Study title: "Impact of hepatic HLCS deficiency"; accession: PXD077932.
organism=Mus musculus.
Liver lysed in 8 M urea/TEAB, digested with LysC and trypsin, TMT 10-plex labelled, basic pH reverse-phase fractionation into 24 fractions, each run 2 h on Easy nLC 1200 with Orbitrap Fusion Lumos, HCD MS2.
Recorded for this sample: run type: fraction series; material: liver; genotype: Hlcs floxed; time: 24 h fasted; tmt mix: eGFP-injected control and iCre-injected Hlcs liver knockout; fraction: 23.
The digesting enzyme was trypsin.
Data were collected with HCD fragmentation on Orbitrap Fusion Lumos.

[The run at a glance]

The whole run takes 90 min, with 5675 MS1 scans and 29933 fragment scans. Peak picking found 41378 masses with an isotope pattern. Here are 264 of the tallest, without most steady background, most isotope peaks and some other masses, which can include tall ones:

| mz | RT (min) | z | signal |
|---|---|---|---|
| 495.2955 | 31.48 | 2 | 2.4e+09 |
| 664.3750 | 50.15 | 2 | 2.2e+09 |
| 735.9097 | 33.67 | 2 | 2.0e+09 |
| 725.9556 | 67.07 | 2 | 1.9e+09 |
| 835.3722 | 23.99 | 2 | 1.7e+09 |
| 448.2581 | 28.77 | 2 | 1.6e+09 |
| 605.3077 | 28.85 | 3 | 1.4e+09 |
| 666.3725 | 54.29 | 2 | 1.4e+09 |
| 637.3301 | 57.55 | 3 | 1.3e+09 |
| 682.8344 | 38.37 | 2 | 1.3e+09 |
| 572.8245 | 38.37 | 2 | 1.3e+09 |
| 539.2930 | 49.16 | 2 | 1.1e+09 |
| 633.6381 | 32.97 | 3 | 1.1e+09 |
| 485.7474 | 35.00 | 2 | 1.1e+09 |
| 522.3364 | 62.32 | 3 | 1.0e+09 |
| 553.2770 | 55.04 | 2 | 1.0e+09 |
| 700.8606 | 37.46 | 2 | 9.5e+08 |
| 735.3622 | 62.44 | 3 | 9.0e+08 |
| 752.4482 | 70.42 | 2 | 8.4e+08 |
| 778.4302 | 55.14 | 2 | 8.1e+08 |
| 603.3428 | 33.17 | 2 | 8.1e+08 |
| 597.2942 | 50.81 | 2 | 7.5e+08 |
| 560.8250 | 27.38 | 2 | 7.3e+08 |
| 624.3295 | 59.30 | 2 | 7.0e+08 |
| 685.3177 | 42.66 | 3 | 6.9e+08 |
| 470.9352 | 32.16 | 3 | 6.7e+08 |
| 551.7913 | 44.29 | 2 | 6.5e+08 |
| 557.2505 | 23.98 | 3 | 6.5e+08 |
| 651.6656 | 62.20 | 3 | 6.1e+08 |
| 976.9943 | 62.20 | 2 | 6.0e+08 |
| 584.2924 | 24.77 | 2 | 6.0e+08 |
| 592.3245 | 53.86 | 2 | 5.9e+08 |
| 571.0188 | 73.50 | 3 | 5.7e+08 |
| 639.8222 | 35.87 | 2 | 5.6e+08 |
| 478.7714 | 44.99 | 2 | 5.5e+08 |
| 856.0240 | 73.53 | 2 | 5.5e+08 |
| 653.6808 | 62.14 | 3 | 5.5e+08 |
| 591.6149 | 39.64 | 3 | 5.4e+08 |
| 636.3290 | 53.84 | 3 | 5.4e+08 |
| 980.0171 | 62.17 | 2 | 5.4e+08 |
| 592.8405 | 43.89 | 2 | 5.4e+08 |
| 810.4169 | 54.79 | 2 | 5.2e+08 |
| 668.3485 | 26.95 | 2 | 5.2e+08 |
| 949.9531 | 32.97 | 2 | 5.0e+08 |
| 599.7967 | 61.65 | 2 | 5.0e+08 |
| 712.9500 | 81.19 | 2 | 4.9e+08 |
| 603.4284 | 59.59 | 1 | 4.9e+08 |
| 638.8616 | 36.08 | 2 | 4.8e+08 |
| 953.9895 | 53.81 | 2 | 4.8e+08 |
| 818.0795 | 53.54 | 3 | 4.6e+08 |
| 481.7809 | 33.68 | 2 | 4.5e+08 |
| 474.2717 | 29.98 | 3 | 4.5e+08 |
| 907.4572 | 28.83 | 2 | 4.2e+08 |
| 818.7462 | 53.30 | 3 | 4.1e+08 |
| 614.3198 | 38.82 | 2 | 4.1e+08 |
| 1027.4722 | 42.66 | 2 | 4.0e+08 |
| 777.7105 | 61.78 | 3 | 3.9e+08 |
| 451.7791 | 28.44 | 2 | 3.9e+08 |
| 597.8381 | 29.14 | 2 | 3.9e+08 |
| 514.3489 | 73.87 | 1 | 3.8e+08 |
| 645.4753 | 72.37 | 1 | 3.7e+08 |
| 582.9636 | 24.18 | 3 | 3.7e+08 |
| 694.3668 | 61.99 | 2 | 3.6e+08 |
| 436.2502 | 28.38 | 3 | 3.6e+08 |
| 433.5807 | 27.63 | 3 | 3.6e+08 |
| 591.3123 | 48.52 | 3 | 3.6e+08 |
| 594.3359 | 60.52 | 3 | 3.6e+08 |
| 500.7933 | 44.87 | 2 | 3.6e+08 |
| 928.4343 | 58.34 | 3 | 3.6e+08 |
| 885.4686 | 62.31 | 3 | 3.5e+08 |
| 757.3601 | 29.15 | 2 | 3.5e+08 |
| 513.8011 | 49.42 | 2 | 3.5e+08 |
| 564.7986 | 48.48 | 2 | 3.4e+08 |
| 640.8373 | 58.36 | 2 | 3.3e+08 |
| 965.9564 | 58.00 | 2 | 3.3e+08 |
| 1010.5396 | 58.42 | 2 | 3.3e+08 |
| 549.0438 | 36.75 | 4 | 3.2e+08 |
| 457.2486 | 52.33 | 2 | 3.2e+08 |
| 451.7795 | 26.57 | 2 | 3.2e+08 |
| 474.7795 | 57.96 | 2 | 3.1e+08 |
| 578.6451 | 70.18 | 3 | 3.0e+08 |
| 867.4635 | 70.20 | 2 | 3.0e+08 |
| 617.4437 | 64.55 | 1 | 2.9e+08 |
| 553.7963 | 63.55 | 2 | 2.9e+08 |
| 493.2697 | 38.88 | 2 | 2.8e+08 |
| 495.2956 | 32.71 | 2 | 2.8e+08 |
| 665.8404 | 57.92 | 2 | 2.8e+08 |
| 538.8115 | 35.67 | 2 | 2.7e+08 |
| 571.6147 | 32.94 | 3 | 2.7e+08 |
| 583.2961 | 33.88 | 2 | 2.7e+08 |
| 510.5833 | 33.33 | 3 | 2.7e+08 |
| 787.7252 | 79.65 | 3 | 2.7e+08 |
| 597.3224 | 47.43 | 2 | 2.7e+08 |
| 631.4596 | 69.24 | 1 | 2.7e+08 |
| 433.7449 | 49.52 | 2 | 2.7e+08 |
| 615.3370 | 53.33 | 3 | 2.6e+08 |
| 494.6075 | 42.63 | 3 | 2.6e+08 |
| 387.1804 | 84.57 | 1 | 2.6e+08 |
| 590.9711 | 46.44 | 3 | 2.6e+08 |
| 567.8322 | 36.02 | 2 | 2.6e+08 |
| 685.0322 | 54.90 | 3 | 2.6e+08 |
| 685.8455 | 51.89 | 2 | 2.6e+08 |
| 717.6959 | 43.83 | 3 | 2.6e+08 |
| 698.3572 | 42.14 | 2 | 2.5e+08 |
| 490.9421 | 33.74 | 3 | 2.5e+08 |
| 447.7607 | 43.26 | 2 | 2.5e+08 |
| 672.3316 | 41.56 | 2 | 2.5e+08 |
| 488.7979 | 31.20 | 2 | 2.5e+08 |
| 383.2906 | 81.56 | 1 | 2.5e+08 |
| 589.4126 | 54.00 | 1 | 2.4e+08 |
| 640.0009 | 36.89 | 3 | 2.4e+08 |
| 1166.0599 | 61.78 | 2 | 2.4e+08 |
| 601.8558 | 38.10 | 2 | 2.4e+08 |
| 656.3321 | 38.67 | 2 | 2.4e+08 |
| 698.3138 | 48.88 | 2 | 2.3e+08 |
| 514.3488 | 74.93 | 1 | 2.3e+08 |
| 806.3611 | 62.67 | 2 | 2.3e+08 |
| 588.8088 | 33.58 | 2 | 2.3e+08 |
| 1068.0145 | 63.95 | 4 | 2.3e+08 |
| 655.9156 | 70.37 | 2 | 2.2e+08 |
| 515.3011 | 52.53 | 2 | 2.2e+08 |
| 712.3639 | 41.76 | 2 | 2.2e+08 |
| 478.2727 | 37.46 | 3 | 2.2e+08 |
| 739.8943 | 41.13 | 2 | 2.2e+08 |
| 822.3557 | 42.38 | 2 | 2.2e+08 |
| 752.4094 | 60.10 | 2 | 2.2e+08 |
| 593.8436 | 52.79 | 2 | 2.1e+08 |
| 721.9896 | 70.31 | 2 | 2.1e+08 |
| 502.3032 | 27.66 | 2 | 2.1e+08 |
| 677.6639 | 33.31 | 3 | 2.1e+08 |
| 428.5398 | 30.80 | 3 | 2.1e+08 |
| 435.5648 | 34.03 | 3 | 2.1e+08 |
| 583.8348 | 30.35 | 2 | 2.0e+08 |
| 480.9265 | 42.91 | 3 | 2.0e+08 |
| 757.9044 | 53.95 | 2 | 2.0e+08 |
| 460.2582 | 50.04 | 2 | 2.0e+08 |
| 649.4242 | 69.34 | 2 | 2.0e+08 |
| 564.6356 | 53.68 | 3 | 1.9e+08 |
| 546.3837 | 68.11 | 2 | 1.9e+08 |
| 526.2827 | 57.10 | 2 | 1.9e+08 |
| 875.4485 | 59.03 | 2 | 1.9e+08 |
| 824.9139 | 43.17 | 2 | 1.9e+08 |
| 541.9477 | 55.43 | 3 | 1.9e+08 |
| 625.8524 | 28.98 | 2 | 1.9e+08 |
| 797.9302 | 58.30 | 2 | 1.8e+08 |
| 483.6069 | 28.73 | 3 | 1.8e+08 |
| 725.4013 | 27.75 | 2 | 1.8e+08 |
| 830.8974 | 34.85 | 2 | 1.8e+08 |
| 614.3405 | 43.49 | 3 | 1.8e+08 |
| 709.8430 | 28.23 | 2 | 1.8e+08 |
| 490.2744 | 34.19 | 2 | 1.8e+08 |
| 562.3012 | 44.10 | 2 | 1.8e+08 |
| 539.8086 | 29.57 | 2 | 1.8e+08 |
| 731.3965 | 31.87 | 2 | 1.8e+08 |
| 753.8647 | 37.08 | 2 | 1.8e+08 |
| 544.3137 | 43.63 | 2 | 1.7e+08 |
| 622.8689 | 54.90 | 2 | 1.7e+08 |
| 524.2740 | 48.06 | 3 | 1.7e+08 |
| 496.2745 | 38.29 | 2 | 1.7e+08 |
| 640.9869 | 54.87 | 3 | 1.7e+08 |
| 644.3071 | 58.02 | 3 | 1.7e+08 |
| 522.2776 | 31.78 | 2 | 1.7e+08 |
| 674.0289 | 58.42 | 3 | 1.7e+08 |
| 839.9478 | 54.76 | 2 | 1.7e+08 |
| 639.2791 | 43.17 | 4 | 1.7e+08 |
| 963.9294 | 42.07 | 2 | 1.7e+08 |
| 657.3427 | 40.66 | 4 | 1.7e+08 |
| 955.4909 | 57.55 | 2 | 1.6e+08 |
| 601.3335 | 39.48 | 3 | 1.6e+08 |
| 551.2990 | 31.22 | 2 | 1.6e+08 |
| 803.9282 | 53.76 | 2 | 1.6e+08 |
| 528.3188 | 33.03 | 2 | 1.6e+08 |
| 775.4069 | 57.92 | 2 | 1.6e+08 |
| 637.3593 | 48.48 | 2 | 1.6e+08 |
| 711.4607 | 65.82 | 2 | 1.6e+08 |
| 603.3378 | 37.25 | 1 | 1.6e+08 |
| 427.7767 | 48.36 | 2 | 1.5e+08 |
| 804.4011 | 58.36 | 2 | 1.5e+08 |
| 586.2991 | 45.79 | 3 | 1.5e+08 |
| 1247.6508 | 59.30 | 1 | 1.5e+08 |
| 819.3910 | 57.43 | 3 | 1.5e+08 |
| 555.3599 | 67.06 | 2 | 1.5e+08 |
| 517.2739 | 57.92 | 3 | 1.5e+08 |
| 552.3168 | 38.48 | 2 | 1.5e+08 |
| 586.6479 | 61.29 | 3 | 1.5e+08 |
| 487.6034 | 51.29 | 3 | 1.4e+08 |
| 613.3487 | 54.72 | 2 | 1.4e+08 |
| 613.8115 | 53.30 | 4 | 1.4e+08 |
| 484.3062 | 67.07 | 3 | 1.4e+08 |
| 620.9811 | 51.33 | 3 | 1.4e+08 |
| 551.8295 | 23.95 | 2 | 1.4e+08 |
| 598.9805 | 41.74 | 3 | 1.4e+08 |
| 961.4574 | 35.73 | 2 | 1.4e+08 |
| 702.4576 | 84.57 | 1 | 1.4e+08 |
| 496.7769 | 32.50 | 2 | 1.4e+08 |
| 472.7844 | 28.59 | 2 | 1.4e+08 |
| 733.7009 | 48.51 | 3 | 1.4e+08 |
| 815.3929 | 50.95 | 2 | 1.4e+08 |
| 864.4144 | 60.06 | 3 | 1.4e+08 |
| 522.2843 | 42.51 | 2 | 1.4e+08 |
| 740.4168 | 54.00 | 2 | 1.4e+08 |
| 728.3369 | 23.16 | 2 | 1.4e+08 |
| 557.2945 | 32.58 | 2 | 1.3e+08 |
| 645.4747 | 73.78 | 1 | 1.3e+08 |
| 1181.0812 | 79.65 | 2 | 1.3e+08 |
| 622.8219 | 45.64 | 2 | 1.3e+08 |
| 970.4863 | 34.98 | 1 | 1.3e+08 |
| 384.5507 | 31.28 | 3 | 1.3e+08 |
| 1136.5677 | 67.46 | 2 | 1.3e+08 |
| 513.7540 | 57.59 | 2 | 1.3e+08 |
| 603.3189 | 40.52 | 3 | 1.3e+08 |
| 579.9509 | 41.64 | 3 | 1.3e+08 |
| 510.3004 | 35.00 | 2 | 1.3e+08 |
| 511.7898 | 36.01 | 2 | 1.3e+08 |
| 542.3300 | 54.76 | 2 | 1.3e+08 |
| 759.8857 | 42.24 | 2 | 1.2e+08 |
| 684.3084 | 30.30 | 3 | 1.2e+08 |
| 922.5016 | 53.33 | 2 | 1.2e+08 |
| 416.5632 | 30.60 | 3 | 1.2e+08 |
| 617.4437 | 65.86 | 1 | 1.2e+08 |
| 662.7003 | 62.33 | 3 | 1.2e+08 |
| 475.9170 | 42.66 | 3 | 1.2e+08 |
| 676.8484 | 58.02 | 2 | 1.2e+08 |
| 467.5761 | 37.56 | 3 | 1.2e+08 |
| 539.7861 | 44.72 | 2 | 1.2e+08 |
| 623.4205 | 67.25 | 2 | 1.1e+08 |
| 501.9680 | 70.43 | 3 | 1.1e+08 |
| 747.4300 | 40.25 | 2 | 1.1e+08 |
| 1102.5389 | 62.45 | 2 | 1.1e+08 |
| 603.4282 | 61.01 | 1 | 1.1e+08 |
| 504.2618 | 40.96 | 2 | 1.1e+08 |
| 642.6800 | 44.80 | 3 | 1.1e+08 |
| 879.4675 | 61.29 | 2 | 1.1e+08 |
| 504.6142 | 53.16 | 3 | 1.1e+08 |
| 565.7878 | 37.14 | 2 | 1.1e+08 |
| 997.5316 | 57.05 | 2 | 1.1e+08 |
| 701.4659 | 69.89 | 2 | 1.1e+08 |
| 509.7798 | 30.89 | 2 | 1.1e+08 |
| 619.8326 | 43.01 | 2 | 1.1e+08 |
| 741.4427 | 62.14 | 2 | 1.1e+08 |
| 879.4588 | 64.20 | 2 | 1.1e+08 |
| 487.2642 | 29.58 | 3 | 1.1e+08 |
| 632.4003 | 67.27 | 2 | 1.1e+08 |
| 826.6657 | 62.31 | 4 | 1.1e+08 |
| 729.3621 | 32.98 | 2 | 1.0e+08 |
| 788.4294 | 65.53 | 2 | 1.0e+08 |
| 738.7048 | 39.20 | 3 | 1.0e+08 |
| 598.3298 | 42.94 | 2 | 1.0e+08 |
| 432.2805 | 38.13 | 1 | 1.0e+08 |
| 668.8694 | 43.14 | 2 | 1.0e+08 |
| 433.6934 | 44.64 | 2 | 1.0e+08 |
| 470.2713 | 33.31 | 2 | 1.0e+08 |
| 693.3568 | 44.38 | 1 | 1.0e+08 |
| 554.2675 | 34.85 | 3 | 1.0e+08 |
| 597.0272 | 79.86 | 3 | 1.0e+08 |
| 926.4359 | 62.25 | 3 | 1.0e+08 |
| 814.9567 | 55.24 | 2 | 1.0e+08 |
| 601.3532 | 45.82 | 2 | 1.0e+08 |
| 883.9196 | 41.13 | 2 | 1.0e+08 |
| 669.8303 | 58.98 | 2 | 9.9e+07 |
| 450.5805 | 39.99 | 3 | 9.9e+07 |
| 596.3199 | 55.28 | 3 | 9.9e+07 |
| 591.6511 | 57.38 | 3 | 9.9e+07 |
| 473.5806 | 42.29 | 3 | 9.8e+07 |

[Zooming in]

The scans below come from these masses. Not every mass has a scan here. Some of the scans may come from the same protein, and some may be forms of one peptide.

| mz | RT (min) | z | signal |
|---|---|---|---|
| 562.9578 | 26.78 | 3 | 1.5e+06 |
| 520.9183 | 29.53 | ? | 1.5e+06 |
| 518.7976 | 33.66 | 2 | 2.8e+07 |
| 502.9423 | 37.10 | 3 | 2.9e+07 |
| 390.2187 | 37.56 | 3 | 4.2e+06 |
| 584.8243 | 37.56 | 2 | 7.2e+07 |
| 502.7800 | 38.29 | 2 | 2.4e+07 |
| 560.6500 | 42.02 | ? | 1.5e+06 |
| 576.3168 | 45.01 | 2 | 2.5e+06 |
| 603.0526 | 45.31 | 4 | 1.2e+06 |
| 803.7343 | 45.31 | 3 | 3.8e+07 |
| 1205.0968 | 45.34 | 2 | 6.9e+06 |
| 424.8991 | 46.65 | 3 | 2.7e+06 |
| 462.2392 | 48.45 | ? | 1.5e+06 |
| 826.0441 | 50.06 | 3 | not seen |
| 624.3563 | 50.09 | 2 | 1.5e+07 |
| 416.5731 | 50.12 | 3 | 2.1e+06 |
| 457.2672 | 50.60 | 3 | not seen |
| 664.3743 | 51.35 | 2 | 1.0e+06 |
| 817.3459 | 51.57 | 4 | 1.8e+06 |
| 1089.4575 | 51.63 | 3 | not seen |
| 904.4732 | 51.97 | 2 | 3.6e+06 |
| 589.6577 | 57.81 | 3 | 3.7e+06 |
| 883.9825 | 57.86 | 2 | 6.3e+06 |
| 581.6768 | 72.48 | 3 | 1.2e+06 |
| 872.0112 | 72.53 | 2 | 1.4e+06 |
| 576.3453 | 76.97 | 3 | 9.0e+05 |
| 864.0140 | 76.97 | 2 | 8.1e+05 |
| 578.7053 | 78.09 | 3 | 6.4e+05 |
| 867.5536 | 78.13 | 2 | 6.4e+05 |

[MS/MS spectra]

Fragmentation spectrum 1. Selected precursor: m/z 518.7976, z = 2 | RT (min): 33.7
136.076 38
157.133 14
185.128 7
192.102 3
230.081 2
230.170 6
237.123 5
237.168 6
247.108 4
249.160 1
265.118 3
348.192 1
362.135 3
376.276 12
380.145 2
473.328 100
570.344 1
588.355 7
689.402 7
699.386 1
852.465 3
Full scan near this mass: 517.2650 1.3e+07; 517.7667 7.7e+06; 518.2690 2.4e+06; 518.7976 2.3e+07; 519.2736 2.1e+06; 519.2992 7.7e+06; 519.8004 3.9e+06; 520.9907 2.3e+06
Rank 1: ALYTDPK[TMT6plex]
ID confidence: almost certain
Protein: Retinoid-inducible serine carboxypeptidase (Scpep1, Q920A5)
Matched peaks: 136.076 imm Y; 157.133 a2; 185.128 b2; 230.170 cleaved tag; 237.123 int YT-28; 247.108 int YT-18; 265.118 int YT; 348.192 b3; 362.135 int YTD-18; 376.276 y1; 380.145 int YTD; 473.328 y2; 570.344 y3-18; 588.355 y3; 689.402 y4; 852.465 y5

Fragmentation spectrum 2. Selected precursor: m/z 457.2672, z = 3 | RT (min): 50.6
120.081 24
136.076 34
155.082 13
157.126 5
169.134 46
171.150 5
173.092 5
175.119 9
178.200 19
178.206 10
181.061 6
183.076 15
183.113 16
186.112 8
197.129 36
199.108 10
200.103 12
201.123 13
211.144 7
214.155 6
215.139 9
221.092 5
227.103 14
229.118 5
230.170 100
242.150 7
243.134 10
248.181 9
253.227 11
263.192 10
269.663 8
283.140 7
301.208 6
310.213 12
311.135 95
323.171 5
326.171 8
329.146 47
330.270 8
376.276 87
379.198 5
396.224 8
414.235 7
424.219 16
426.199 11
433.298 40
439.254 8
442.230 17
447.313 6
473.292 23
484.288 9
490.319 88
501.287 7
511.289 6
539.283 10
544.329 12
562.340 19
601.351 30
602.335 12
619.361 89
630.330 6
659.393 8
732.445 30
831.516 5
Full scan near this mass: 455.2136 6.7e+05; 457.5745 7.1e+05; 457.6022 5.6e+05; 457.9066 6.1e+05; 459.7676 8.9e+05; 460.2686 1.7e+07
Rank 1: EAQLPVIENK[TMT6plex]
ID confidence: almost certain
Protein: Plasminogen (Plg, P20918)
Matched peaks: 169.134 int PV-28; 173.092 a2; 183.076 b2-18; 197.129 int PV; 200.103 int AQ; 211.144 int LP; 214.155 int QL-28; 215.139 int IE-28; 230.170 cleaved tag; 242.150 int QL; 243.134 int IE; 310.213 int LPV; 311.135 b3-18; 329.146 b3; 376.276 y1; 414.235 a4; 424.219 b4-18; 439.254 int PVIE; 442.230 b4; 473.292 y2-17; 490.319 y2; 511.289 a5; 539.283 b5; 601.351 y3-18; 602.335 y3-17; 619.361 y3; 732.445 y4; 831.516 y5

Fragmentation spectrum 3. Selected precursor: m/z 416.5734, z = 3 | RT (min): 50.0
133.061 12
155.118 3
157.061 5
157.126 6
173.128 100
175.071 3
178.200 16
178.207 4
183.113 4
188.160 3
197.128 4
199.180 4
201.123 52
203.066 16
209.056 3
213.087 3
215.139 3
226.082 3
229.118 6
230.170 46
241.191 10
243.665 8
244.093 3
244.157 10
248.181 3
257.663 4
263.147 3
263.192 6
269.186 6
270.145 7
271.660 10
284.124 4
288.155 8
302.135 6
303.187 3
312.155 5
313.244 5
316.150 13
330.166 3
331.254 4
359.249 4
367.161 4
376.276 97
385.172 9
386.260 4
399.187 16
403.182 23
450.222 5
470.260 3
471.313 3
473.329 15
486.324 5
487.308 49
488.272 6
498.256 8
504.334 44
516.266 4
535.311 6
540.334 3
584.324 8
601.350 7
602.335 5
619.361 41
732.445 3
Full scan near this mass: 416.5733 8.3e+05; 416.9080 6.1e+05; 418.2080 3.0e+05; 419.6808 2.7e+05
Rank 1: TVSDLIDQK[TMT6plex]
ID confidence: almost certain
Protein: Eukaryotic translation initiation factor 3 subunit L (Eif3l, Q8QZY1)
Matched peaks: 173.128 a2; 175.071 int SD-28; 183.113 b2-18; 201.123 b2; 203.066 int SD; 229.118 int DL; 230.170 cleaved tag; 244.093 int DQ; 244.157 y2-17^2; 270.145 b3-18; 284.124 int VSD-18; 288.155 b3; 302.135 int VSD; 316.150 int SDL; 359.249 y1-17; 376.276 y1; 385.172 b4-18; 403.182 b4; 470.260 int LIDQ; 486.324 y2-18; 487.308 y2-17; 488.272 a5; 498.256 b5-18; 504.334 y2; 516.266 b5; 601.350 y3-18; 602.335 y3-17; 619.361 y3; 732.445 y4

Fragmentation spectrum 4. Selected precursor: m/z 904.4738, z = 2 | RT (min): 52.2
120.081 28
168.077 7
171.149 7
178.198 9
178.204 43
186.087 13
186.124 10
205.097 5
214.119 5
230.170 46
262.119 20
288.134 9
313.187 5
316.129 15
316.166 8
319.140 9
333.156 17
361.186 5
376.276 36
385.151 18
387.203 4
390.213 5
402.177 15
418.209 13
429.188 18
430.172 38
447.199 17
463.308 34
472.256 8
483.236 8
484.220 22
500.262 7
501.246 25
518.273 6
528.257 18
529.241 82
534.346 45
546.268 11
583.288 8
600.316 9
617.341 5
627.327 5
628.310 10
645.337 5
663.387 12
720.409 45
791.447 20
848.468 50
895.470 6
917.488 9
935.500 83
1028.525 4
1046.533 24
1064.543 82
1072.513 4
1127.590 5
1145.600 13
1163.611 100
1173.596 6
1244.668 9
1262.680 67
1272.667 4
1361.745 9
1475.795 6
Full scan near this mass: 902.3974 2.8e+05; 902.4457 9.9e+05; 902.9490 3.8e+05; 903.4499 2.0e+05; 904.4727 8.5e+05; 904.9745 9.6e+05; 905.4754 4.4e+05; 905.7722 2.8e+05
Rank 1: unknown

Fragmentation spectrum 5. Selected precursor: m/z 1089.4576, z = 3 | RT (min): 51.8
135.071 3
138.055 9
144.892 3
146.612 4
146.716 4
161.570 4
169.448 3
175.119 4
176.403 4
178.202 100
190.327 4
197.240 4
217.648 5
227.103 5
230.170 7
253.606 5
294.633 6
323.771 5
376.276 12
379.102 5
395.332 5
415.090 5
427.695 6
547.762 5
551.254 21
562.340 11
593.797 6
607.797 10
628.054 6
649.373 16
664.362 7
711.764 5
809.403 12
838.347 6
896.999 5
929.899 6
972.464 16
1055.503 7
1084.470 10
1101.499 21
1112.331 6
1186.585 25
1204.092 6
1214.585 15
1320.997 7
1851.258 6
Rank 1: [TMT6plex]-RYDYC[Carbamidomethyl]NIPEC[Carbamidomethyl]EEEC[Carbamidomethyl]M[Oxidation]YC[Carbamidomethyl]SGEK[TMT6plex]
ID confidence: highly likely
Protein: Plasminogen (Plg, P20918)
Matched peaks: 230.170 cleaved tag; 376.276 y1; 551.254 b6^2; 562.340 y3; 607.797 b7^2; 649.373 y4; 664.362 b3; 809.403 y5; 929.899 b12^2; 972.464 y6; 1055.503 y7-64; 1084.470 b6-17; 1101.499 b6; 1186.585 a7; 1214.585 b7

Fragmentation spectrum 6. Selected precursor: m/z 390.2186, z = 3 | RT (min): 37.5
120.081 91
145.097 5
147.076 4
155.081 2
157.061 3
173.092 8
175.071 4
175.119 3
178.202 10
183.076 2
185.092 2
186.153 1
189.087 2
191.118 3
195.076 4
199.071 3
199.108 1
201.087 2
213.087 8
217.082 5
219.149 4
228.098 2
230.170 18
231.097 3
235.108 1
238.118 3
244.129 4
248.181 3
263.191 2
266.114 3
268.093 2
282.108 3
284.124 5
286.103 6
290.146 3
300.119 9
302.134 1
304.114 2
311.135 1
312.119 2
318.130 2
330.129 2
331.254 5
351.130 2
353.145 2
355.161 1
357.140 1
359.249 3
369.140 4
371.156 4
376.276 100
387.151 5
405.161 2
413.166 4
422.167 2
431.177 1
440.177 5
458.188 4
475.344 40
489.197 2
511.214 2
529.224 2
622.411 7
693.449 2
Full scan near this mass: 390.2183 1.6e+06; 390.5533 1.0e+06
Rank 1: SSETAAFVK[TMT6plex]
ID confidence: almost certain
Protein: Retinoid-inducible serine carboxypeptidase (Scpep1, Q920A5)
Matched peaks: 120.081 imm F; 145.097 int TA-28; 147.076 a2; 155.081 int TA-18; 157.061 b2-18; 173.092 int TA; 175.071 b2; 189.087 int SE-28; 199.071 int SE-18; 213.087 int ET-18; 217.082 int SE; 230.170 cleaved tag; 231.097 int ET; 244.129 int TAA; 284.124 int ETA-18; 286.103 b3-18; 300.119 int SET-18; 302.134 int ETA; 304.114 b3; 318.130 int SET; 359.249 y1-17; 376.276 y1; 387.151 b4-18; 405.161 b4; 458.188 b5-18; 475.344 y2; 529.224 b6-18; 622.411 y3; 693.449 y4

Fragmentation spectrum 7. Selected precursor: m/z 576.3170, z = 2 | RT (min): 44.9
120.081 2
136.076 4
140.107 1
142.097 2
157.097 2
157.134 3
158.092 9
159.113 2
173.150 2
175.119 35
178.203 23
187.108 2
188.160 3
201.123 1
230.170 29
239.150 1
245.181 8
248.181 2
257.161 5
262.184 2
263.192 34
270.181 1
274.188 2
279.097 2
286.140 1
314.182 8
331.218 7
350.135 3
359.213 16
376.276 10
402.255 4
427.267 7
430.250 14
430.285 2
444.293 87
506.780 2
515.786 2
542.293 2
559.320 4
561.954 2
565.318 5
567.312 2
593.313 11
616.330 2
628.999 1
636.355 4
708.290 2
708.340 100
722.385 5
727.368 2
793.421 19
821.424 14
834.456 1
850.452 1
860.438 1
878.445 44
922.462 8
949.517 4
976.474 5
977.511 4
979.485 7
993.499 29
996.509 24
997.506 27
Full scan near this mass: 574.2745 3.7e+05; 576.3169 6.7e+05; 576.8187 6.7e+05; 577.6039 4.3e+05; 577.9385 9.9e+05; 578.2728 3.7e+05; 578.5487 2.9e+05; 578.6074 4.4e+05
Rank 1: [TMT6plex]-EAYN[Deamidated]LGVR
ID confidence: almost certain
Protein: Betaine--homocysteine S-methyltransferase 1 (Bhmt, O35490)
Matched peaks: 136.076 imm Y; 157.097 int GV; 158.092 y1-17; 175.119 y1; 230.170 cleaved tag; 257.161 y2-17; 270.181 int LGV; 274.188 y2; 279.097 int YN[Deamidated]; 286.140 int N[Deamidated]LG; 314.182 y3-17; 331.218 a1; 350.135 int AYN[Deamidated]; 359.213 b1; 402.255 a2; 427.267 y4-17; 430.250 b2; 444.293 y4; 542.293 y5-17; 559.320 y5; 565.318 a3; 567.312 p-18^2; 593.313 b3; 708.340 b4; 722.385 y6; 793.421 y7; 821.424 b5; 850.452 a6; 860.438 b6-18; 878.445 b6; 949.517 a7; 977.511 b7

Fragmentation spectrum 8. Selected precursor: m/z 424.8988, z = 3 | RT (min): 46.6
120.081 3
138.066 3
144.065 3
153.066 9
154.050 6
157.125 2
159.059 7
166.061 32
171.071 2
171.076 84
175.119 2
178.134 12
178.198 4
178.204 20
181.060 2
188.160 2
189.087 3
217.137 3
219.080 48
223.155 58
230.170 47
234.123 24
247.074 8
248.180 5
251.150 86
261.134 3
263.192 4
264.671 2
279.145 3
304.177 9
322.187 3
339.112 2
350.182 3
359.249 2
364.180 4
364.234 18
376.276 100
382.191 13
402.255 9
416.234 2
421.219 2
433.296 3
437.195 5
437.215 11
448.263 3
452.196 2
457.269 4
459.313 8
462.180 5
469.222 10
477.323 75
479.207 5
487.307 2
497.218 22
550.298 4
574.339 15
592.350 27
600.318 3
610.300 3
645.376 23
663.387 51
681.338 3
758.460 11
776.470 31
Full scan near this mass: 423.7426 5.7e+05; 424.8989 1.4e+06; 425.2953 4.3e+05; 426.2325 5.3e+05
Rank 1: DMIHIADTK[TMT6plex]
ID confidence: almost certain
Protein: Eukaryotic translation initiation factor 3 subunit L (Eif3l, Q8QZY1)
Matched peaks: 219.080 a2; 223.155 int IH-28; 230.170 cleaved tag; 247.074 b2; 251.150 int IH; 322.187 int HIA; 359.249 y1-17; 364.234 int IHI; 376.276 y1; 382.191 int MIH; 437.215 int HIAD; 448.263 y6-18^2; 457.269 y6^2; 459.313 y2-18; 469.222 a4; 477.323 y2; 479.207 b4-18; 497.218 b4; 574.339 y3-18; 592.350 y3; 610.300 b5; 645.376 y4-18; 663.387 y4; 681.338 b6; 758.460 y5-18; 776.470 y5

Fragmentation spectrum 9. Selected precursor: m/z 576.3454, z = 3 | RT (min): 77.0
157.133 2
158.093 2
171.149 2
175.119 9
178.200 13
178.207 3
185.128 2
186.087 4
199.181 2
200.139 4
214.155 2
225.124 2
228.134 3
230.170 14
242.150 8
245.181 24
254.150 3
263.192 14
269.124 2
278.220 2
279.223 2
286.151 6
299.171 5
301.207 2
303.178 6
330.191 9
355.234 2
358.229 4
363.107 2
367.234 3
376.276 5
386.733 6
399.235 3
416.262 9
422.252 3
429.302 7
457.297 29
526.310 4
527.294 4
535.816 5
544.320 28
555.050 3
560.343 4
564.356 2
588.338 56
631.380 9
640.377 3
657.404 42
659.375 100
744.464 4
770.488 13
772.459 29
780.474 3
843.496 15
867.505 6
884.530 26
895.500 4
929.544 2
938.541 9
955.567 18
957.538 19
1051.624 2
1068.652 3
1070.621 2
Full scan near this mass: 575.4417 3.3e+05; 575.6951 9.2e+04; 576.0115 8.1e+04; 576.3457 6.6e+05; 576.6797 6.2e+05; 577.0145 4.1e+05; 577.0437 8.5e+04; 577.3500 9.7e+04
Rank 1: [TMT6plex]-AGVMALANLLQIQR
ID confidence: almost certain
Protein: RNA transcription, translation and transport factor protein (RTRAF, Q9CQE8)
Matched peaks: 157.133 int AL-28; 158.093 y1-17; 175.119 y1; 185.128 int AL; 186.087 int AN; 200.139 int NL-28; 214.155 int LQ-28; 228.134 int NL; 230.170 cleaved tag; 242.150 int LQ; 286.151 y2-17; 299.171 int LAN; 301.207 b1; 303.178 y2; 355.234 int LLQ; 358.229 b2; 399.235 y3-17; 416.262 y3; 429.302 a3; 457.297 b3; 526.310 y4-18; 527.294 y4-17; 544.320 y4; 560.343 a4; 588.338 b4; 631.380 a5; 640.377 y5-17; 657.404 y5; 659.375 b5; 744.464 a6; 770.488 y6; 772.459 b6; 843.496 b7; 867.505 y7-17; 884.530 y7; 929.544 a8; 938.541 y8-17; 955.567 y8; 957.538 b8; 1051.624 y9-17; 1068.652 y9; 1070.621 b9

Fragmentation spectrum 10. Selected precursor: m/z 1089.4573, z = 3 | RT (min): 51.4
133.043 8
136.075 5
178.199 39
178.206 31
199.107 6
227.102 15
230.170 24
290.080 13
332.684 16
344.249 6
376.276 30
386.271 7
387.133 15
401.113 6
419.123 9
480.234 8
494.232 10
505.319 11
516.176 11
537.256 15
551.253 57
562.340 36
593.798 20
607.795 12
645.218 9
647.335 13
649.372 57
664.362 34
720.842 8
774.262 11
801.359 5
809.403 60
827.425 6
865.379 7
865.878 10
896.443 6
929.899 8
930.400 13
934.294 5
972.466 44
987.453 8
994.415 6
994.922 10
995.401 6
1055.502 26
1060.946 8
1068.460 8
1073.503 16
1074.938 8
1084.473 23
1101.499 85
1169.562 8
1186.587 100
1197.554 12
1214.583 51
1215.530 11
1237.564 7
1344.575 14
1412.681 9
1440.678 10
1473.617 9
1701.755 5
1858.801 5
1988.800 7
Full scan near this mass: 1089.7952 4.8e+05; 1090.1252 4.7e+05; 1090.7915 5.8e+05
The same precursor as scan 5 and at about the same time. Shared peaks include that scan's b7, b7^2, b12^2, y1, y3, y4, y5 and y6.
Rank 1: [TMT6plex]-RYDYC[Carbamidomethyl]NIPEC[Carbamidomethyl]EEEC[Carbamidomethyl]M[Oxidation]YC[Carbamidomethyl]SGEK[TMT6plex]
ID confidence: almost certain
Protein: Plasminogen (Plg, P20918)
Matched peaks: 133.043 imm C(cam); 136.075 imm Y; 199.107 int PE-28; 227.102 int PE; 230.170 cleaved tag; 290.080 int EC[Carbamidomethyl]; 332.684 b3^2; 376.276 y1; 386.271 b1; 387.133 int PEC[Carbamidomethyl]; 401.113 int EC[Carbamidomethyl]E-18; 419.123 int EC[Carbamidomethyl]E; 494.232 b5^2; 505.319 y2; 516.176 int PEC[Carbamidomethyl]E; 551.253 b6^2; 562.340 y3; 607.795 b7^2; 645.218 int PEC[Carbamidomethyl]EE; 647.335 b3-17; 649.372 y4; 664.362 b3; 720.842 b9^2; 774.262 int PEC[Carbamidomethyl]EEE; 809.403 y5; 827.425 b4; 865.379 b11^2; 865.878 b11^2+i; 929.899 b12^2; 930.400 b12^2+i; 972.466 y6; 987.453 b5; 994.415 b13^2; 994.922 b13^2+i; 1055.502 y7-64; 1073.503 a6; 1084.473 b6-17; 1101.499 b6; 1186.587 a7; 1197.554 b7-17; 1214.583 b7; 1215.530 y8-64; 1344.575 y9-64; 1412.681 a9; 1440.678 b9; 1473.617 y10-64; 1858.801 b12; 1988.800 y14-64

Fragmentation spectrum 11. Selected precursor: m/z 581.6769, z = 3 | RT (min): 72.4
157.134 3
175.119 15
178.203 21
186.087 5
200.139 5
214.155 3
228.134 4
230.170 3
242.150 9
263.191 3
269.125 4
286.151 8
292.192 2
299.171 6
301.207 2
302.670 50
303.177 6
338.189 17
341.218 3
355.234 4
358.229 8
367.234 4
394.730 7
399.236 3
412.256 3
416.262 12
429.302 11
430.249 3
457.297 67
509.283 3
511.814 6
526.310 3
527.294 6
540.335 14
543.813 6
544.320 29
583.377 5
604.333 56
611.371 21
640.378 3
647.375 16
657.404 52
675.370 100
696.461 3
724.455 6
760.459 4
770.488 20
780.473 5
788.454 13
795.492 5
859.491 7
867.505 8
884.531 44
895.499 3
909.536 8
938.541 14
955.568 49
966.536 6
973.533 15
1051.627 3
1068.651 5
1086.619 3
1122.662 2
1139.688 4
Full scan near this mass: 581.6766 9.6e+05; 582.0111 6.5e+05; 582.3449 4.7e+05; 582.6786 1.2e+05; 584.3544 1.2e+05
Compared with scan 9, the neutral mass is about 15.99 Da heavier. Shared peaks include scan 9's y2, y3, y4, y5, y6, y7, y8 and y9. Shifted by that mass: scan 9's b4 to 604.333, b5 to 675.370, b6 to 788.454, b7 to 859.491, b8 to 973.533.
Rank 1: [TMT6plex]-AGVM[Oxidation]ALANLLQIQR
ID confidence: almost certain
Protein: RNA transcription, translation and transport factor protein (RTRAF, Q9CQE8)
Matched peaks: 175.119 y1; 186.087 int AN; 200.139 int NL-28; 214.155 int LQ-28; 228.134 int NL; 230.170 cleaved tag; 242.150 int LQ; 286.151 y2-17; 299.171 int LAN; 301.207 b1; 303.177 y2; 341.218 int NLL; 355.234 int LLQ; 358.229 b2; 399.236 y3-17; 412.256 int LANL; 416.262 y3; 429.302 a3; 457.297 b3; 526.310 y4-18; 527.294 y4-17; 540.335 b4-64; 544.320 y4; 604.333 b4; 611.371 b5-64; 640.378 y5-17; 647.375 a5; 657.404 y5; 675.370 b5; 724.455 b6-64; 760.459 a6; 770.488 y6; 788.454 b6; 795.492 b7-64; 859.491 b7; 867.505 y7-17; 884.531 y7; 909.536 b8-64; 938.541 y8-17; 955.568 y8; 973.533 b8; 1051.627 y9-17; 1068.651 y9; 1086.619 b9; 1122.662 y10-17; 1139.688 y10

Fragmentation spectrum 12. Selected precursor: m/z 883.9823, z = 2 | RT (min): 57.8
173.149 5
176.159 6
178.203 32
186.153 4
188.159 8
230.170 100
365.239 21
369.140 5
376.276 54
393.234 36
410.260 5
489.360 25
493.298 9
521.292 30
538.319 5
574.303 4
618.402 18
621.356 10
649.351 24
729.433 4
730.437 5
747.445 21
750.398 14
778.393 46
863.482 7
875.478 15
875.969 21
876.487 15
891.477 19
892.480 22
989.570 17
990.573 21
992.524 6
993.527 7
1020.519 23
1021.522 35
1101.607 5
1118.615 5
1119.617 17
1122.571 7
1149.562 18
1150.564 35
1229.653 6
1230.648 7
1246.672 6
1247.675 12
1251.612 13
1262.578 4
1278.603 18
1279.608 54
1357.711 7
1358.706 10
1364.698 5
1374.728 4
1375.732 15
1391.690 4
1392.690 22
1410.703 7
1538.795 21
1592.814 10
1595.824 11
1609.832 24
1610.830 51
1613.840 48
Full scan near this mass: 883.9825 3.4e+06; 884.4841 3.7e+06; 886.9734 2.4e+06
Rank 1: [TMT6plex]-YQQELEEEIK[TMT6plex]
ID confidence: almost certain
Protein: Atlastin-3 (Atl3, Q91YH5)
Matched peaks: 230.170 cleaved tag; 365.239 a1; 376.276 y1; 393.234 b1; 489.360 y2; 493.298 a2; 521.292 b2; 618.402 y3; 621.356 a3; 649.351 b3; 729.433 y4-18; 747.445 y4; 750.398 a4; 778.393 b4; 863.482 a5; 876.487 y5; 891.477 b5; 892.480 b5+i; 989.570 y6; 992.524 a6; 993.527 a6+i; 1020.519 b6; 1118.615 y7; 1149.562 b7; 1229.653 y8-17; 1230.648 y8-17+i; 1246.672 y8; 1278.603 b8; 1357.711 y9-17; 1358.706 y9-17+i; 1374.728 y9; 1391.690 b9

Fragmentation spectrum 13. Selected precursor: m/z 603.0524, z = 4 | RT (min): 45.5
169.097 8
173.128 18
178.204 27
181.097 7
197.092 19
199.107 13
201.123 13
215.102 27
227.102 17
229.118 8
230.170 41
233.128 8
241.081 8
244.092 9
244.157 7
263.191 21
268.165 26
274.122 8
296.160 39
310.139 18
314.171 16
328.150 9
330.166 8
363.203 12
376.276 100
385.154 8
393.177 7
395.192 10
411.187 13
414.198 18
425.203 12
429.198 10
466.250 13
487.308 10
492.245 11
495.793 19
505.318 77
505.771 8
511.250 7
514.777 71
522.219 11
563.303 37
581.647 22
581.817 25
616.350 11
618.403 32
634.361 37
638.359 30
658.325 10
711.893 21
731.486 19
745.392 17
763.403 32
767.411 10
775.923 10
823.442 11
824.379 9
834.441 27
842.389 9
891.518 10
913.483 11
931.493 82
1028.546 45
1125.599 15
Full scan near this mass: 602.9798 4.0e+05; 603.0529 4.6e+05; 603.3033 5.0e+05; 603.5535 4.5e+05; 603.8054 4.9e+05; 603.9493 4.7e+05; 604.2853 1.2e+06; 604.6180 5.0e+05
Rank 1: [Acetyl]-ATVEPETTPTTNPPPAEEEK[TMT6plex]
ID confidence: almost certain
Protein: Eukaryotic translation initiation factor 4E (Eif4e, P63073)
Matched peaks: 169.097 int PA; 173.128 int TV-28; 181.097 int TP-18; 197.092 b2-18; 199.107 int TP; 201.123 int TV; 215.102 b2; 227.102 int EP; 229.118 int VE; 230.170 cleaved tag; 244.157 y2-18^2; 296.160 b3-18; 310.139 int PET-18; 314.171 b3; 328.150 int PET; 330.166 int TVE; 363.203 int PPPA; 376.276 y1; 395.192 int PPAE; 414.198 int PTTN; 425.203 b4-18; 429.198 int PETT; 466.250 y6^2; 487.308 y2-18; 492.245 int PPPAE; 505.318 y2; 505.771 y7-18^2; 511.250 int PTTNP; 514.777 y7^2; 563.303 y8^2; 616.350 y3-18; 634.361 y3; 745.392 y4-18; 763.403 y4; 834.441 y5; 913.483 y6-18; 931.493 y6; 1028.546 y7; 1125.599 y8

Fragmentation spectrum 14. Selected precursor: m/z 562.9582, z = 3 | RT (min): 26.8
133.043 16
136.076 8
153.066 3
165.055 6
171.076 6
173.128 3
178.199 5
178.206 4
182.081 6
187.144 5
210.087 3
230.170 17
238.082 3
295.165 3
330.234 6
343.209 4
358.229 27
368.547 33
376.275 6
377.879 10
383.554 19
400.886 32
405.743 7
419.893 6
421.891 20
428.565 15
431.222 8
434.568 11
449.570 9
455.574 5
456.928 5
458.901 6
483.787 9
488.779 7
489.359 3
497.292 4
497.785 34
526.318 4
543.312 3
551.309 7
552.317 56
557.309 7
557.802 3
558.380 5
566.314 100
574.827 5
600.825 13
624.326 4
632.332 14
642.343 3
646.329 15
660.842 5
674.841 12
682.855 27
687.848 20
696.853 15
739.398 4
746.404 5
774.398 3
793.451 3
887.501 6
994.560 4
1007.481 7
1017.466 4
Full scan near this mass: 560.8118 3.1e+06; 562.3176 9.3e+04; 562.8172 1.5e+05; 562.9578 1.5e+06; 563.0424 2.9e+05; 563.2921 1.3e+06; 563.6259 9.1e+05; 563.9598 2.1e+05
Rank 1: [TMT6plex]-QPAQRPSHC[Carbamidomethyl]TIY
ID confidence: almost certain
Protein: Leucine--tRNA ligase, cytoplasmic (Lars1, Q8BMJ2)
Matched peaks: 133.043 imm C(cam); 136.076 imm Y; 182.081 y1; 230.170 cleaved tag; 295.165 y2; 330.234 a1; 358.229 b1; 405.743 b5^2; 488.779 b7-18^2; 497.785 b7^2; 526.318 b3; 557.309 b8-18^2; 557.802 b8-17^2; 566.314 b8^2; 646.329 b9^2; 687.848 b10-18^2; 696.853 b10^2; 793.451 b5-17; 994.560 b7

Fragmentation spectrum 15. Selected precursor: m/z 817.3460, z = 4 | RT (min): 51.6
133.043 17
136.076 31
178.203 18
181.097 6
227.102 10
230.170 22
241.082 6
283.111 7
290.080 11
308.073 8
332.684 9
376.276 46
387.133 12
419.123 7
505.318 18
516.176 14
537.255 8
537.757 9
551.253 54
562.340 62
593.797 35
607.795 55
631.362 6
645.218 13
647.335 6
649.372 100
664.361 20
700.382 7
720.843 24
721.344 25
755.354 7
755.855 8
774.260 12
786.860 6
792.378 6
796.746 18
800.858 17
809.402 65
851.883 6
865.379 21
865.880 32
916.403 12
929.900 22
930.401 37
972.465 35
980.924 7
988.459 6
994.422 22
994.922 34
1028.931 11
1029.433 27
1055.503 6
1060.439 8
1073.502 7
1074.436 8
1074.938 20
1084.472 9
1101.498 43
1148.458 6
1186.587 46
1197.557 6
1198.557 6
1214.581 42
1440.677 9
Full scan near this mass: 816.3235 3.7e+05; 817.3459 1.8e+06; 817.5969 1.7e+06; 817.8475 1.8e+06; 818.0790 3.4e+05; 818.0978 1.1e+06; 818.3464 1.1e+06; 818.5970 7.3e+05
Same neutral mass as scan 5, in a different charge state and at about the same time. The peaks in common include scan 5's b7, b7^2, b12^2, y1, y3, y4, y5 and y6.
Rank 1: [TMT6plex]-RYDYC[Carbamidomethyl]NIPEC[Carbamidomethyl]EEEC[Carbamidomethyl]M[Oxidation]YC[Carbamidomethyl]SGEK[TMT6plex]
ID confidence: almost certain
Protein: Plasminogen (Plg, P20918)
Matched peaks: 133.043 imm C(cam); 136.076 imm Y; 227.102 int PE; 230.170 cleaved tag; 290.080 int EC[Carbamidomethyl]; 308.073 int C[Carbamidomethyl]M[Oxidation]; 332.684 b3^2; 376.276 y1; 387.133 int PEC[Carbamidomethyl]; 419.123 int EC[Carbamidomethyl]E; 505.318 y2; 516.176 int PEC[Carbamidomethyl]E; 551.253 b6^2; 562.340 y3; 607.795 b7^2; 631.362 y4-18; 645.218 int PEC[Carbamidomethyl]EE; 647.335 b3-17; 649.372 y4; 664.361 b3; 720.843 b9^2; 721.344 b9^2+i; 774.260 int PEC[Carbamidomethyl]EEE; 792.378 y5-17; 800.858 b10^2; 809.402 y5; 865.379 b11^2; 865.880 b11^2+i; 929.900 b12^2; 930.401 b12^2+i; 972.465 y6; 994.422 b13^2; 994.922 b13^2+i; 1055.503 y7-64; 1073.502 a6; 1074.436 b14^2; 1074.938 b14^2+i; 1084.472 b6-17; 1101.498 b6; 1186.587 a7; 1197.557 b7-17; 1198.557 b7-17+i; 1214.581 b7; 1440.677 b9

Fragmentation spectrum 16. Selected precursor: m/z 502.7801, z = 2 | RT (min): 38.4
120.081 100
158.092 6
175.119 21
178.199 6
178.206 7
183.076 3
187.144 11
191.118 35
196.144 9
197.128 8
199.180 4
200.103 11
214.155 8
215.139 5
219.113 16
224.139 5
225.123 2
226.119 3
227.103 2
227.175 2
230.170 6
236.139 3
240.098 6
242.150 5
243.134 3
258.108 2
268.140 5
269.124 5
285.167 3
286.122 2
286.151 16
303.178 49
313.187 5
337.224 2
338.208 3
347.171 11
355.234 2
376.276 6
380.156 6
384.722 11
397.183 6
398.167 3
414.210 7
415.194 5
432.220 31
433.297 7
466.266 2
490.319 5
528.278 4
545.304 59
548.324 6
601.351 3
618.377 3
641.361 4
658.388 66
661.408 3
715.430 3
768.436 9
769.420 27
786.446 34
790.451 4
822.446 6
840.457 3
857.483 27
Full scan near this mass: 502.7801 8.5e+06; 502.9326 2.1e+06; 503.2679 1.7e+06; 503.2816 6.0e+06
Rank 1: FAQLIEQR
ID confidence: almost certain
Protein: Lysophosphatidic acid phosphatase type 6 (Acp6, Q8BP40)
Matched peaks: 120.081 imm F; 158.092 y1-17; 175.119 y1; 191.118 a2; 199.180 int LI-28; 200.103 int AQ; 214.155 int QL-28; 215.139 int IE-28; 219.113 b2; 225.123 int IE-18; 227.175 int LI; 240.098 int EQ-18; 242.150 int QL; 243.134 int IE; 258.108 int EQ; 285.167 y2-18; 286.151 y2-17; 303.178 y2; 313.187 int AQL; 347.171 b3; 355.234 int QLI; 384.722 y6-18^2; 414.210 y3-18; 415.194 y3-17; 432.220 y3; 528.278 y4-17; 545.304 y4; 641.361 y5-17; 658.388 y5; 768.436 y6-18; 769.420 y6-17; 786.446 y6; 840.457 y7-17; 857.483 y7

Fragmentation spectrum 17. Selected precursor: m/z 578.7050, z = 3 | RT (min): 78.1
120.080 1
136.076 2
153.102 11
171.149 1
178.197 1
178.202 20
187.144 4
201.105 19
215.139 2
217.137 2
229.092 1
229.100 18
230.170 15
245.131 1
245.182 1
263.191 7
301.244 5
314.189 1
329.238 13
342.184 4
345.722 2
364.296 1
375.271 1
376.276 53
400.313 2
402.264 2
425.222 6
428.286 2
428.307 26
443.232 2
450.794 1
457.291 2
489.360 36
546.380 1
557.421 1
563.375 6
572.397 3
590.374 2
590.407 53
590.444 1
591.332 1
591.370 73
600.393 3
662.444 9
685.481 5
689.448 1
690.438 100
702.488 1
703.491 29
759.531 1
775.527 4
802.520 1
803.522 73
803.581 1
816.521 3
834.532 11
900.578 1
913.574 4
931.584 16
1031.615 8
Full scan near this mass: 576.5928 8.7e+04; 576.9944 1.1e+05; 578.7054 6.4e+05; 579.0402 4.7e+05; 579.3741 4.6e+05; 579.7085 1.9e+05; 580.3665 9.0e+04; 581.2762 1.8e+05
Rank 1: [TMT6plex]-VVYVLPMLTIK[TMT6plex]
ID confidence: almost certain
Protein: Leucine--tRNA ligase, cytoplasmic (Lars1, Q8BMJ2)
Matched peaks: 136.076 imm Y; 187.144 int LT-28; 201.105 int PM-28; 215.139 int LT; 217.137 int ML-28; 229.100 int PM; 230.170 cleaved tag; 245.131 int ML; 245.182 y2^2; 301.244 a1; 329.238 b1; 342.184 int LPM; 376.276 y1; 400.313 a2; 428.307 b2; 443.232 int PMLT; 457.291 y6-18^2; 489.360 y2; 563.375 a3; 572.397 y3-18; 590.407 y3; 591.370 b3; 662.444 a4; 685.481 y4-18; 690.438 b4; 703.491 y4; 775.527 a5; 803.522 b5; 816.521 y5-18; 834.532 y5; 900.578 b6; 913.574 y6-18; 931.584 y6; 1031.615 b7

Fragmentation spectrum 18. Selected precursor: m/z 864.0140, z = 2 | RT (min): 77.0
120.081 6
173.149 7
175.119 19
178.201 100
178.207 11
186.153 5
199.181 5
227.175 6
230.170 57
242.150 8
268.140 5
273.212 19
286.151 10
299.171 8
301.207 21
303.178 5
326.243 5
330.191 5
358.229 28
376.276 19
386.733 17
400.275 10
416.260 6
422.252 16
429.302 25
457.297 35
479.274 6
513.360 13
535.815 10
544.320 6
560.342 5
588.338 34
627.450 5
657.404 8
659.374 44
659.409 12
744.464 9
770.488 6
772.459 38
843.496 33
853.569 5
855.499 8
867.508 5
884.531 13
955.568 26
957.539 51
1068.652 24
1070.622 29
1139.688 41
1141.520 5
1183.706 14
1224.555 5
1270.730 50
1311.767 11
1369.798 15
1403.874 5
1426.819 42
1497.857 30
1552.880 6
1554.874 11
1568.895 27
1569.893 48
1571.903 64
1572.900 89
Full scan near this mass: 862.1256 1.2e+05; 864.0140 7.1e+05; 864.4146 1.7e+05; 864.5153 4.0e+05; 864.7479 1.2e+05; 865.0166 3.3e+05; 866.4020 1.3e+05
Same neutral mass as scan 9, in a different charge state and at about the same time. Recurring here: scan 9's y2, y3, y4, y5, y6, y7, y8 and y9.
Rank 1: [TMT6plex]-AGVMALANLLQIQR
ID confidence: almost certain
Protein: RNA transcription, translation and transport factor protein (RTRAF, Q9CQE8)
Matched peaks: 175.119 y1; 199.181 int LL-28; 227.175 int LL; 230.170 cleaved tag; 242.150 int LQ; 273.212 a1; 286.151 y2-17; 299.171 int LAN; 301.207 b1; 303.178 y2; 358.229 b2; 416.260 y3; 429.302 a3; 457.297 b3; 544.320 y4; 560.342 a4; 588.338 b4; 657.404 y5; 659.374 b5; 744.464 a6; 770.488 y6; 772.459 b6; 843.496 b7; 855.499 p-17^2; 867.508 y7-17; 884.531 y7; 955.568 y8; 957.539 b8; 1068.652 y9; 1070.622 b9; 1139.688 y10; 1183.706 b10; 1270.730 y11; 1311.767 b11; 1369.798 y12; 1426.819 y13

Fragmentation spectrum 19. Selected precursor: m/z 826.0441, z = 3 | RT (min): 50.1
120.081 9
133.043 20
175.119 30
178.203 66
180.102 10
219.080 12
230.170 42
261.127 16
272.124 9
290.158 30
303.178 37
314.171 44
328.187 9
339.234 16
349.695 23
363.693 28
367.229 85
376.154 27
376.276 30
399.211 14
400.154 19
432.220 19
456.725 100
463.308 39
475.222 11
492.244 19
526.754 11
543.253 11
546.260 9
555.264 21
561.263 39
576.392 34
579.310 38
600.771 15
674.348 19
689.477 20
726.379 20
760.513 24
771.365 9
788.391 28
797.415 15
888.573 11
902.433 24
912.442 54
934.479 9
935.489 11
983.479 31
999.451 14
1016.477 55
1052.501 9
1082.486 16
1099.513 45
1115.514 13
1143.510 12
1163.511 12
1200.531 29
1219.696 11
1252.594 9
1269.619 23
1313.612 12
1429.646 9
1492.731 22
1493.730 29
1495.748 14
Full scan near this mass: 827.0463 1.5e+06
Rank 1: [TMT6plex]-HPDFADAC[Carbamidomethyl]GLM[Oxidation]NNNIEEQR
ID confidence: almost certain
Protein: Dynamin-1-like protein (Dnm1l, Q8K1M6)
Matched peaks: 120.081 imm F; 133.043 imm C(cam); 175.119 y1; 230.170 cleaved tag; 261.127 int LM[Oxidation]; 290.158 b3^2; 303.178 y2; 339.234 a1; 363.693 b4^2; 367.229 b1; 399.211 b5^2; 432.220 y3; 456.725 b6^2; 492.244 b7^2; 543.253 y4-18; 561.263 y4; 579.310 b3; 600.771 b9^2; 674.348 y5; 726.379 b4; 771.365 y6-17; 788.391 y6; 797.415 b5; 902.433 y7; 912.442 b6; 983.479 b7; 999.451 y8-17; 1016.477 y8; 1099.513 y9-64; 1115.514 a8; 1143.510 b8; 1163.511 y9; 1200.531 b9; 1269.619 y11-64; 1313.612 b10; 1429.646 y12-64

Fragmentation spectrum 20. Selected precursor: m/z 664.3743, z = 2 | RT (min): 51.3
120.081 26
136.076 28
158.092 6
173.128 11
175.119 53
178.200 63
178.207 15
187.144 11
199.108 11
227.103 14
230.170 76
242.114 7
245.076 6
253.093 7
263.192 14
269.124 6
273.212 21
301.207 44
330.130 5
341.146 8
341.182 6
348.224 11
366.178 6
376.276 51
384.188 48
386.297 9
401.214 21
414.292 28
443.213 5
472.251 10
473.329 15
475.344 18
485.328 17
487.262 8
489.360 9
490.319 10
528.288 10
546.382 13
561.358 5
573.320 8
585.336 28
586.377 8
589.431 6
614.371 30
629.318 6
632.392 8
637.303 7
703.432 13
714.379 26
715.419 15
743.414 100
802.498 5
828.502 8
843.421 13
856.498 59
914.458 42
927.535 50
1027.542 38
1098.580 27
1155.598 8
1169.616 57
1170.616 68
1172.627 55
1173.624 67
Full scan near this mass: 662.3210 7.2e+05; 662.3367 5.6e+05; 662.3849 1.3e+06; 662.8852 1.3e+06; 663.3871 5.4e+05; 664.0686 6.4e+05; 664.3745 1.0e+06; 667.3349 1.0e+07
Rank 1: [TMT6plex]-AIAEELAPER
ID confidence: almost certain
Protein: Betaine--homocysteine S-methyltransferase 1 (Bhmt, O35490) (or a close relative)
Matched peaks: 158.092 y1-17; 175.119 y1; 199.108 int PE-28; 227.103 int PE; 230.170 cleaved tag; 273.212 a1; 301.207 b1; 330.130 int AEE; 384.188 y3-17; 386.297 a2; 401.214 y3; 414.292 b2; 443.213 int IAEE; 472.251 y4; 485.328 b3; 585.336 y5; 586.377 a4; 614.371 b4; 714.379 y6; 715.419 a5; 743.414 b5; 828.502 a6; 843.421 y7; 856.498 b6; 914.458 y8; 927.535 b7; 1027.542 y9

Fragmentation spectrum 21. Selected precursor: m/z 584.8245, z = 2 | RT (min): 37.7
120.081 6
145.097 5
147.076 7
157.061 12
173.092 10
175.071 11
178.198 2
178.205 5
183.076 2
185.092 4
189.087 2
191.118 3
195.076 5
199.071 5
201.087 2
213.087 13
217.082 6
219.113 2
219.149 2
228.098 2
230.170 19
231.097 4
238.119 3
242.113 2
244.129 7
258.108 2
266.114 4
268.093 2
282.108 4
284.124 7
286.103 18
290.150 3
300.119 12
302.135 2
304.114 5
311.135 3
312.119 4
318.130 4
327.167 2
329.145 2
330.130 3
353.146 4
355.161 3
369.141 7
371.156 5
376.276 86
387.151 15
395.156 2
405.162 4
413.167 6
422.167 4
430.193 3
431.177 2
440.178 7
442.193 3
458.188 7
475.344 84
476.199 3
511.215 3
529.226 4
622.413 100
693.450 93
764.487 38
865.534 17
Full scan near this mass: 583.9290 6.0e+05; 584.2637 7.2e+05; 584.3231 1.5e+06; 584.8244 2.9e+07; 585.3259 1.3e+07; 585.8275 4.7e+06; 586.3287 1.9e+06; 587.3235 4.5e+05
Same neutral mass as scan 6, at another charge and at about the same time. Recurring here: scan 6's b2, b3, b4, y1, y2, y3 and y4.
Rank 1: SSETAAFVK[TMT6plex]
ID confidence: almost certain
Protein: Retinoid-inducible serine carboxypeptidase (Scpep1, Q920A5)
Matched peaks: 120.081 imm F; 145.097 int TA-28; 147.076 a2; 157.061 b2-18; 173.092 int TA; 175.071 b2; 189.087 int SE-28; 191.118 int AF-28; 199.071 int SE-18; 213.087 int ET-18; 217.082 int SE; 219.113 int AF; 230.170 cleaved tag; 231.097 int ET; 244.129 int TAA; 284.124 int ETA-18; 286.103 b3-18; 290.150 int AAF; 300.119 int SET-18; 302.135 int ETA; 304.114 b3; 318.130 int SET; 376.276 y1; 387.151 b4-18; 405.162 b4; 458.188 b5-18; 475.344 y2; 476.199 b5; 529.226 b6-18; 622.413 y3; 693.450 y4; 764.487 y5; 865.534 y6

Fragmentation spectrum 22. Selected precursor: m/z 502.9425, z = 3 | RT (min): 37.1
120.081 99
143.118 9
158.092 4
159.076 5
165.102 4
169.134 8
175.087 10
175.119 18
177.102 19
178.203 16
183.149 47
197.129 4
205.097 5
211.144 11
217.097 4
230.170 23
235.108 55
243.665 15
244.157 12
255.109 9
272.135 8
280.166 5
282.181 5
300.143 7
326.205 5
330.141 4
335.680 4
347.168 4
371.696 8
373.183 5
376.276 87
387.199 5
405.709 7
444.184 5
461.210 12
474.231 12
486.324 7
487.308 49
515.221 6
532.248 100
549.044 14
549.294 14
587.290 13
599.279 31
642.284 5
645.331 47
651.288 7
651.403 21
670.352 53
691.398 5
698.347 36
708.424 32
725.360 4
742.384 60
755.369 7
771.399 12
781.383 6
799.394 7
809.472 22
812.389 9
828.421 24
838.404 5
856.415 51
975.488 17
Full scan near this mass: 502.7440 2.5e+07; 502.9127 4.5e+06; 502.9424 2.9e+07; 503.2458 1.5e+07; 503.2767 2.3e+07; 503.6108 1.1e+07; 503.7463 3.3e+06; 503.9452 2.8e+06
Rank 1: DRTEPVTGFQK[TMT6plex]
ID confidence: almost certain
Protein: Lipoamide acyltransferase component of branched-chain alpha-keto acid dehydrogenase complex, mitochondrial (Dbt, P53395)
Matched peaks: 120.081 imm F; 159.076 int TG; 169.134 int PV-28; 177.102 int GF-28; 197.129 int PV; 205.097 int GF; 230.170 cleaved tag; 244.157 y2-17^2; 255.109 b2-17; 272.135 b2; 300.143 b5^2; 326.205 y3^2; 373.183 b3; 376.276 y1; 387.199 int RTE; 486.324 y2-18; 487.308 y2-17; 599.279 b5; 651.403 y3; 670.352 a6; 691.398 y4-17; 698.347 b6; 708.424 y4; 771.399 a7; 781.383 b7-18; 799.394 b7; 809.472 y5; 828.421 a8; 838.404 b8-18; 856.415 b8

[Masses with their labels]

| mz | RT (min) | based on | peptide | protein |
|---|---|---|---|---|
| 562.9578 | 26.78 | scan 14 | [TMT6plex]-QPAQRPSHC[Carbamidomethyl]TIY | Lars1 |
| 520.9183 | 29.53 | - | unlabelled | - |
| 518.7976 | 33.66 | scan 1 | ALYTDPK[TMT6plex] | Scpep1 |
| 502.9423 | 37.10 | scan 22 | DRTEPVTGFQK[TMT6plex] | Dbt |
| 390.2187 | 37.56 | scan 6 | SSETAAFVK[TMT6plex] | Scpep1 |
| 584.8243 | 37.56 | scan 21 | SSETAAFVK[TMT6plex] | Scpep1 |
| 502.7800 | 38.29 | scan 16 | FAQLIEQR | Acp6 |
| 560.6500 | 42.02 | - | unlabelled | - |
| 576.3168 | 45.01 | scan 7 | [TMT6plex]-EAYN[Deamidated]LGVR | Bhmt |
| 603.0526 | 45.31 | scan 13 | [Acetyl]-ATVEPETTPTTNPPPAEEEK[TMT6plex] | Eif4e |
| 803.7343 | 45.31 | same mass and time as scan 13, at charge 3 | [Acetyl]-ATVEPETTPTTNPPPAEEEK[TMT6plex] | Eif4e |
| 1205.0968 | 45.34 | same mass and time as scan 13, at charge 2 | [Acetyl]-ATVEPETTPTTNPPPAEEEK[TMT6plex] | Eif4e |
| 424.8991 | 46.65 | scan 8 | DMIHIADTK[TMT6plex] | Eif3l |
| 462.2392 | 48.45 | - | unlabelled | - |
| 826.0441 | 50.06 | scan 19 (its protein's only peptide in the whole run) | [TMT6plex]-HPDFADAC[Carbamidomethyl]GLM[Oxidation]NNNIEEQR | Dnm1l (rests on one peptide) |
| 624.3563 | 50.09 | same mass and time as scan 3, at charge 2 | TVSDLIDQK[TMT6plex] | Eif3l |
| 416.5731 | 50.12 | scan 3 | TVSDLIDQK[TMT6plex] | Eif3l |
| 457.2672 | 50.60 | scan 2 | EAQLPVIENK[TMT6plex] | Plg |
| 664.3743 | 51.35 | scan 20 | [TMT6plex]-AIAEELAPER | Bhmt (or a close relative) |
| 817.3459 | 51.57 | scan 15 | [TMT6plex]-RYDYC[Carbamidomethyl]NIPEC[Carbamidomethyl]EEEC[Carbamidomethyl]M[Oxidation]YC[Carbamidomethyl]SGEK[TMT6plex] | Plg |
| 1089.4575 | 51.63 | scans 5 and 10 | [TMT6plex]-RYDYC[Carbamidomethyl]NIPEC[Carbamidomethyl]EEEC[Carbamidomethyl]M[Oxidation]YC[Carbamidomethyl]SGEK[TMT6plex] | Plg |
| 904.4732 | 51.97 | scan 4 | unlabelled | - |
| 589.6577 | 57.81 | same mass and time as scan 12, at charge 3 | [TMT6plex]-YQQELEEEIK[TMT6plex] | Atl3 |
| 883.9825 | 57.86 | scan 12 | [TMT6plex]-YQQELEEEIK[TMT6plex] | Atl3 |
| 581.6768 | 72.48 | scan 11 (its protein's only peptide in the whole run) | [TMT6plex]-AGVM[Oxidation]ALANLLQIQR | RTRAF (rests on one peptide) |
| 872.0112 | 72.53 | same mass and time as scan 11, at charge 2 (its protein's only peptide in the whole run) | [TMT6plex]-AGVM[Oxidation]ALANLLQIQR | RTRAF (rests on one peptide) |
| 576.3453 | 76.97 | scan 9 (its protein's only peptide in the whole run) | [TMT6plex]-AGVMALANLLQIQR | RTRAF (rests on one peptide) |
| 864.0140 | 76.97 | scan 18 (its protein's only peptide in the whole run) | [TMT6plex]-AGVMALANLLQIQR | RTRAF (rests on one peptide) |
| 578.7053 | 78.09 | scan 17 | [TMT6plex]-VVYVLPMLTIK[TMT6plex] | Lars1 |
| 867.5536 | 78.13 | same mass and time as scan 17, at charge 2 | [TMT6plex]-VVYVLPMLTIK[TMT6plex] | Lars1 |

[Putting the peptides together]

- Scans 1, 6 and 21: 2 peptides of Retinoid-inducible serine carboxypeptidase (Scpep1, Q920A5). These scans cover residues 401-416 of its 452 residues.
- Scans 2, 5, 10 and 15: 2 peptides of Plasminogen (Plg, P20918). These scans cover residues 172-192 and 720-729 of its 812 residues.
- Scans 3 and 8: 2 peptides of Eukaryotic translation initiation factor 3 subunit L (Eif3l, Q8QZY1). These scans cover residues 62-70 and 526-534 of its 564 residues.
- Scans 7 and 20: 2 peptides of Betaine--homocysteine S-methyltransferase 1 (Bhmt, O35490). These scans cover residues 287-294 and 309-318 of its 407 residues. 1 of the peptides could also come from a close relative.
- Scans 14 and 17: 2 peptides of Leucine--tRNA ligase, cytoplasmic (Lars1, Q8BMJ2). These scans cover residues 373-383 and 930-941 of its 1178 residues.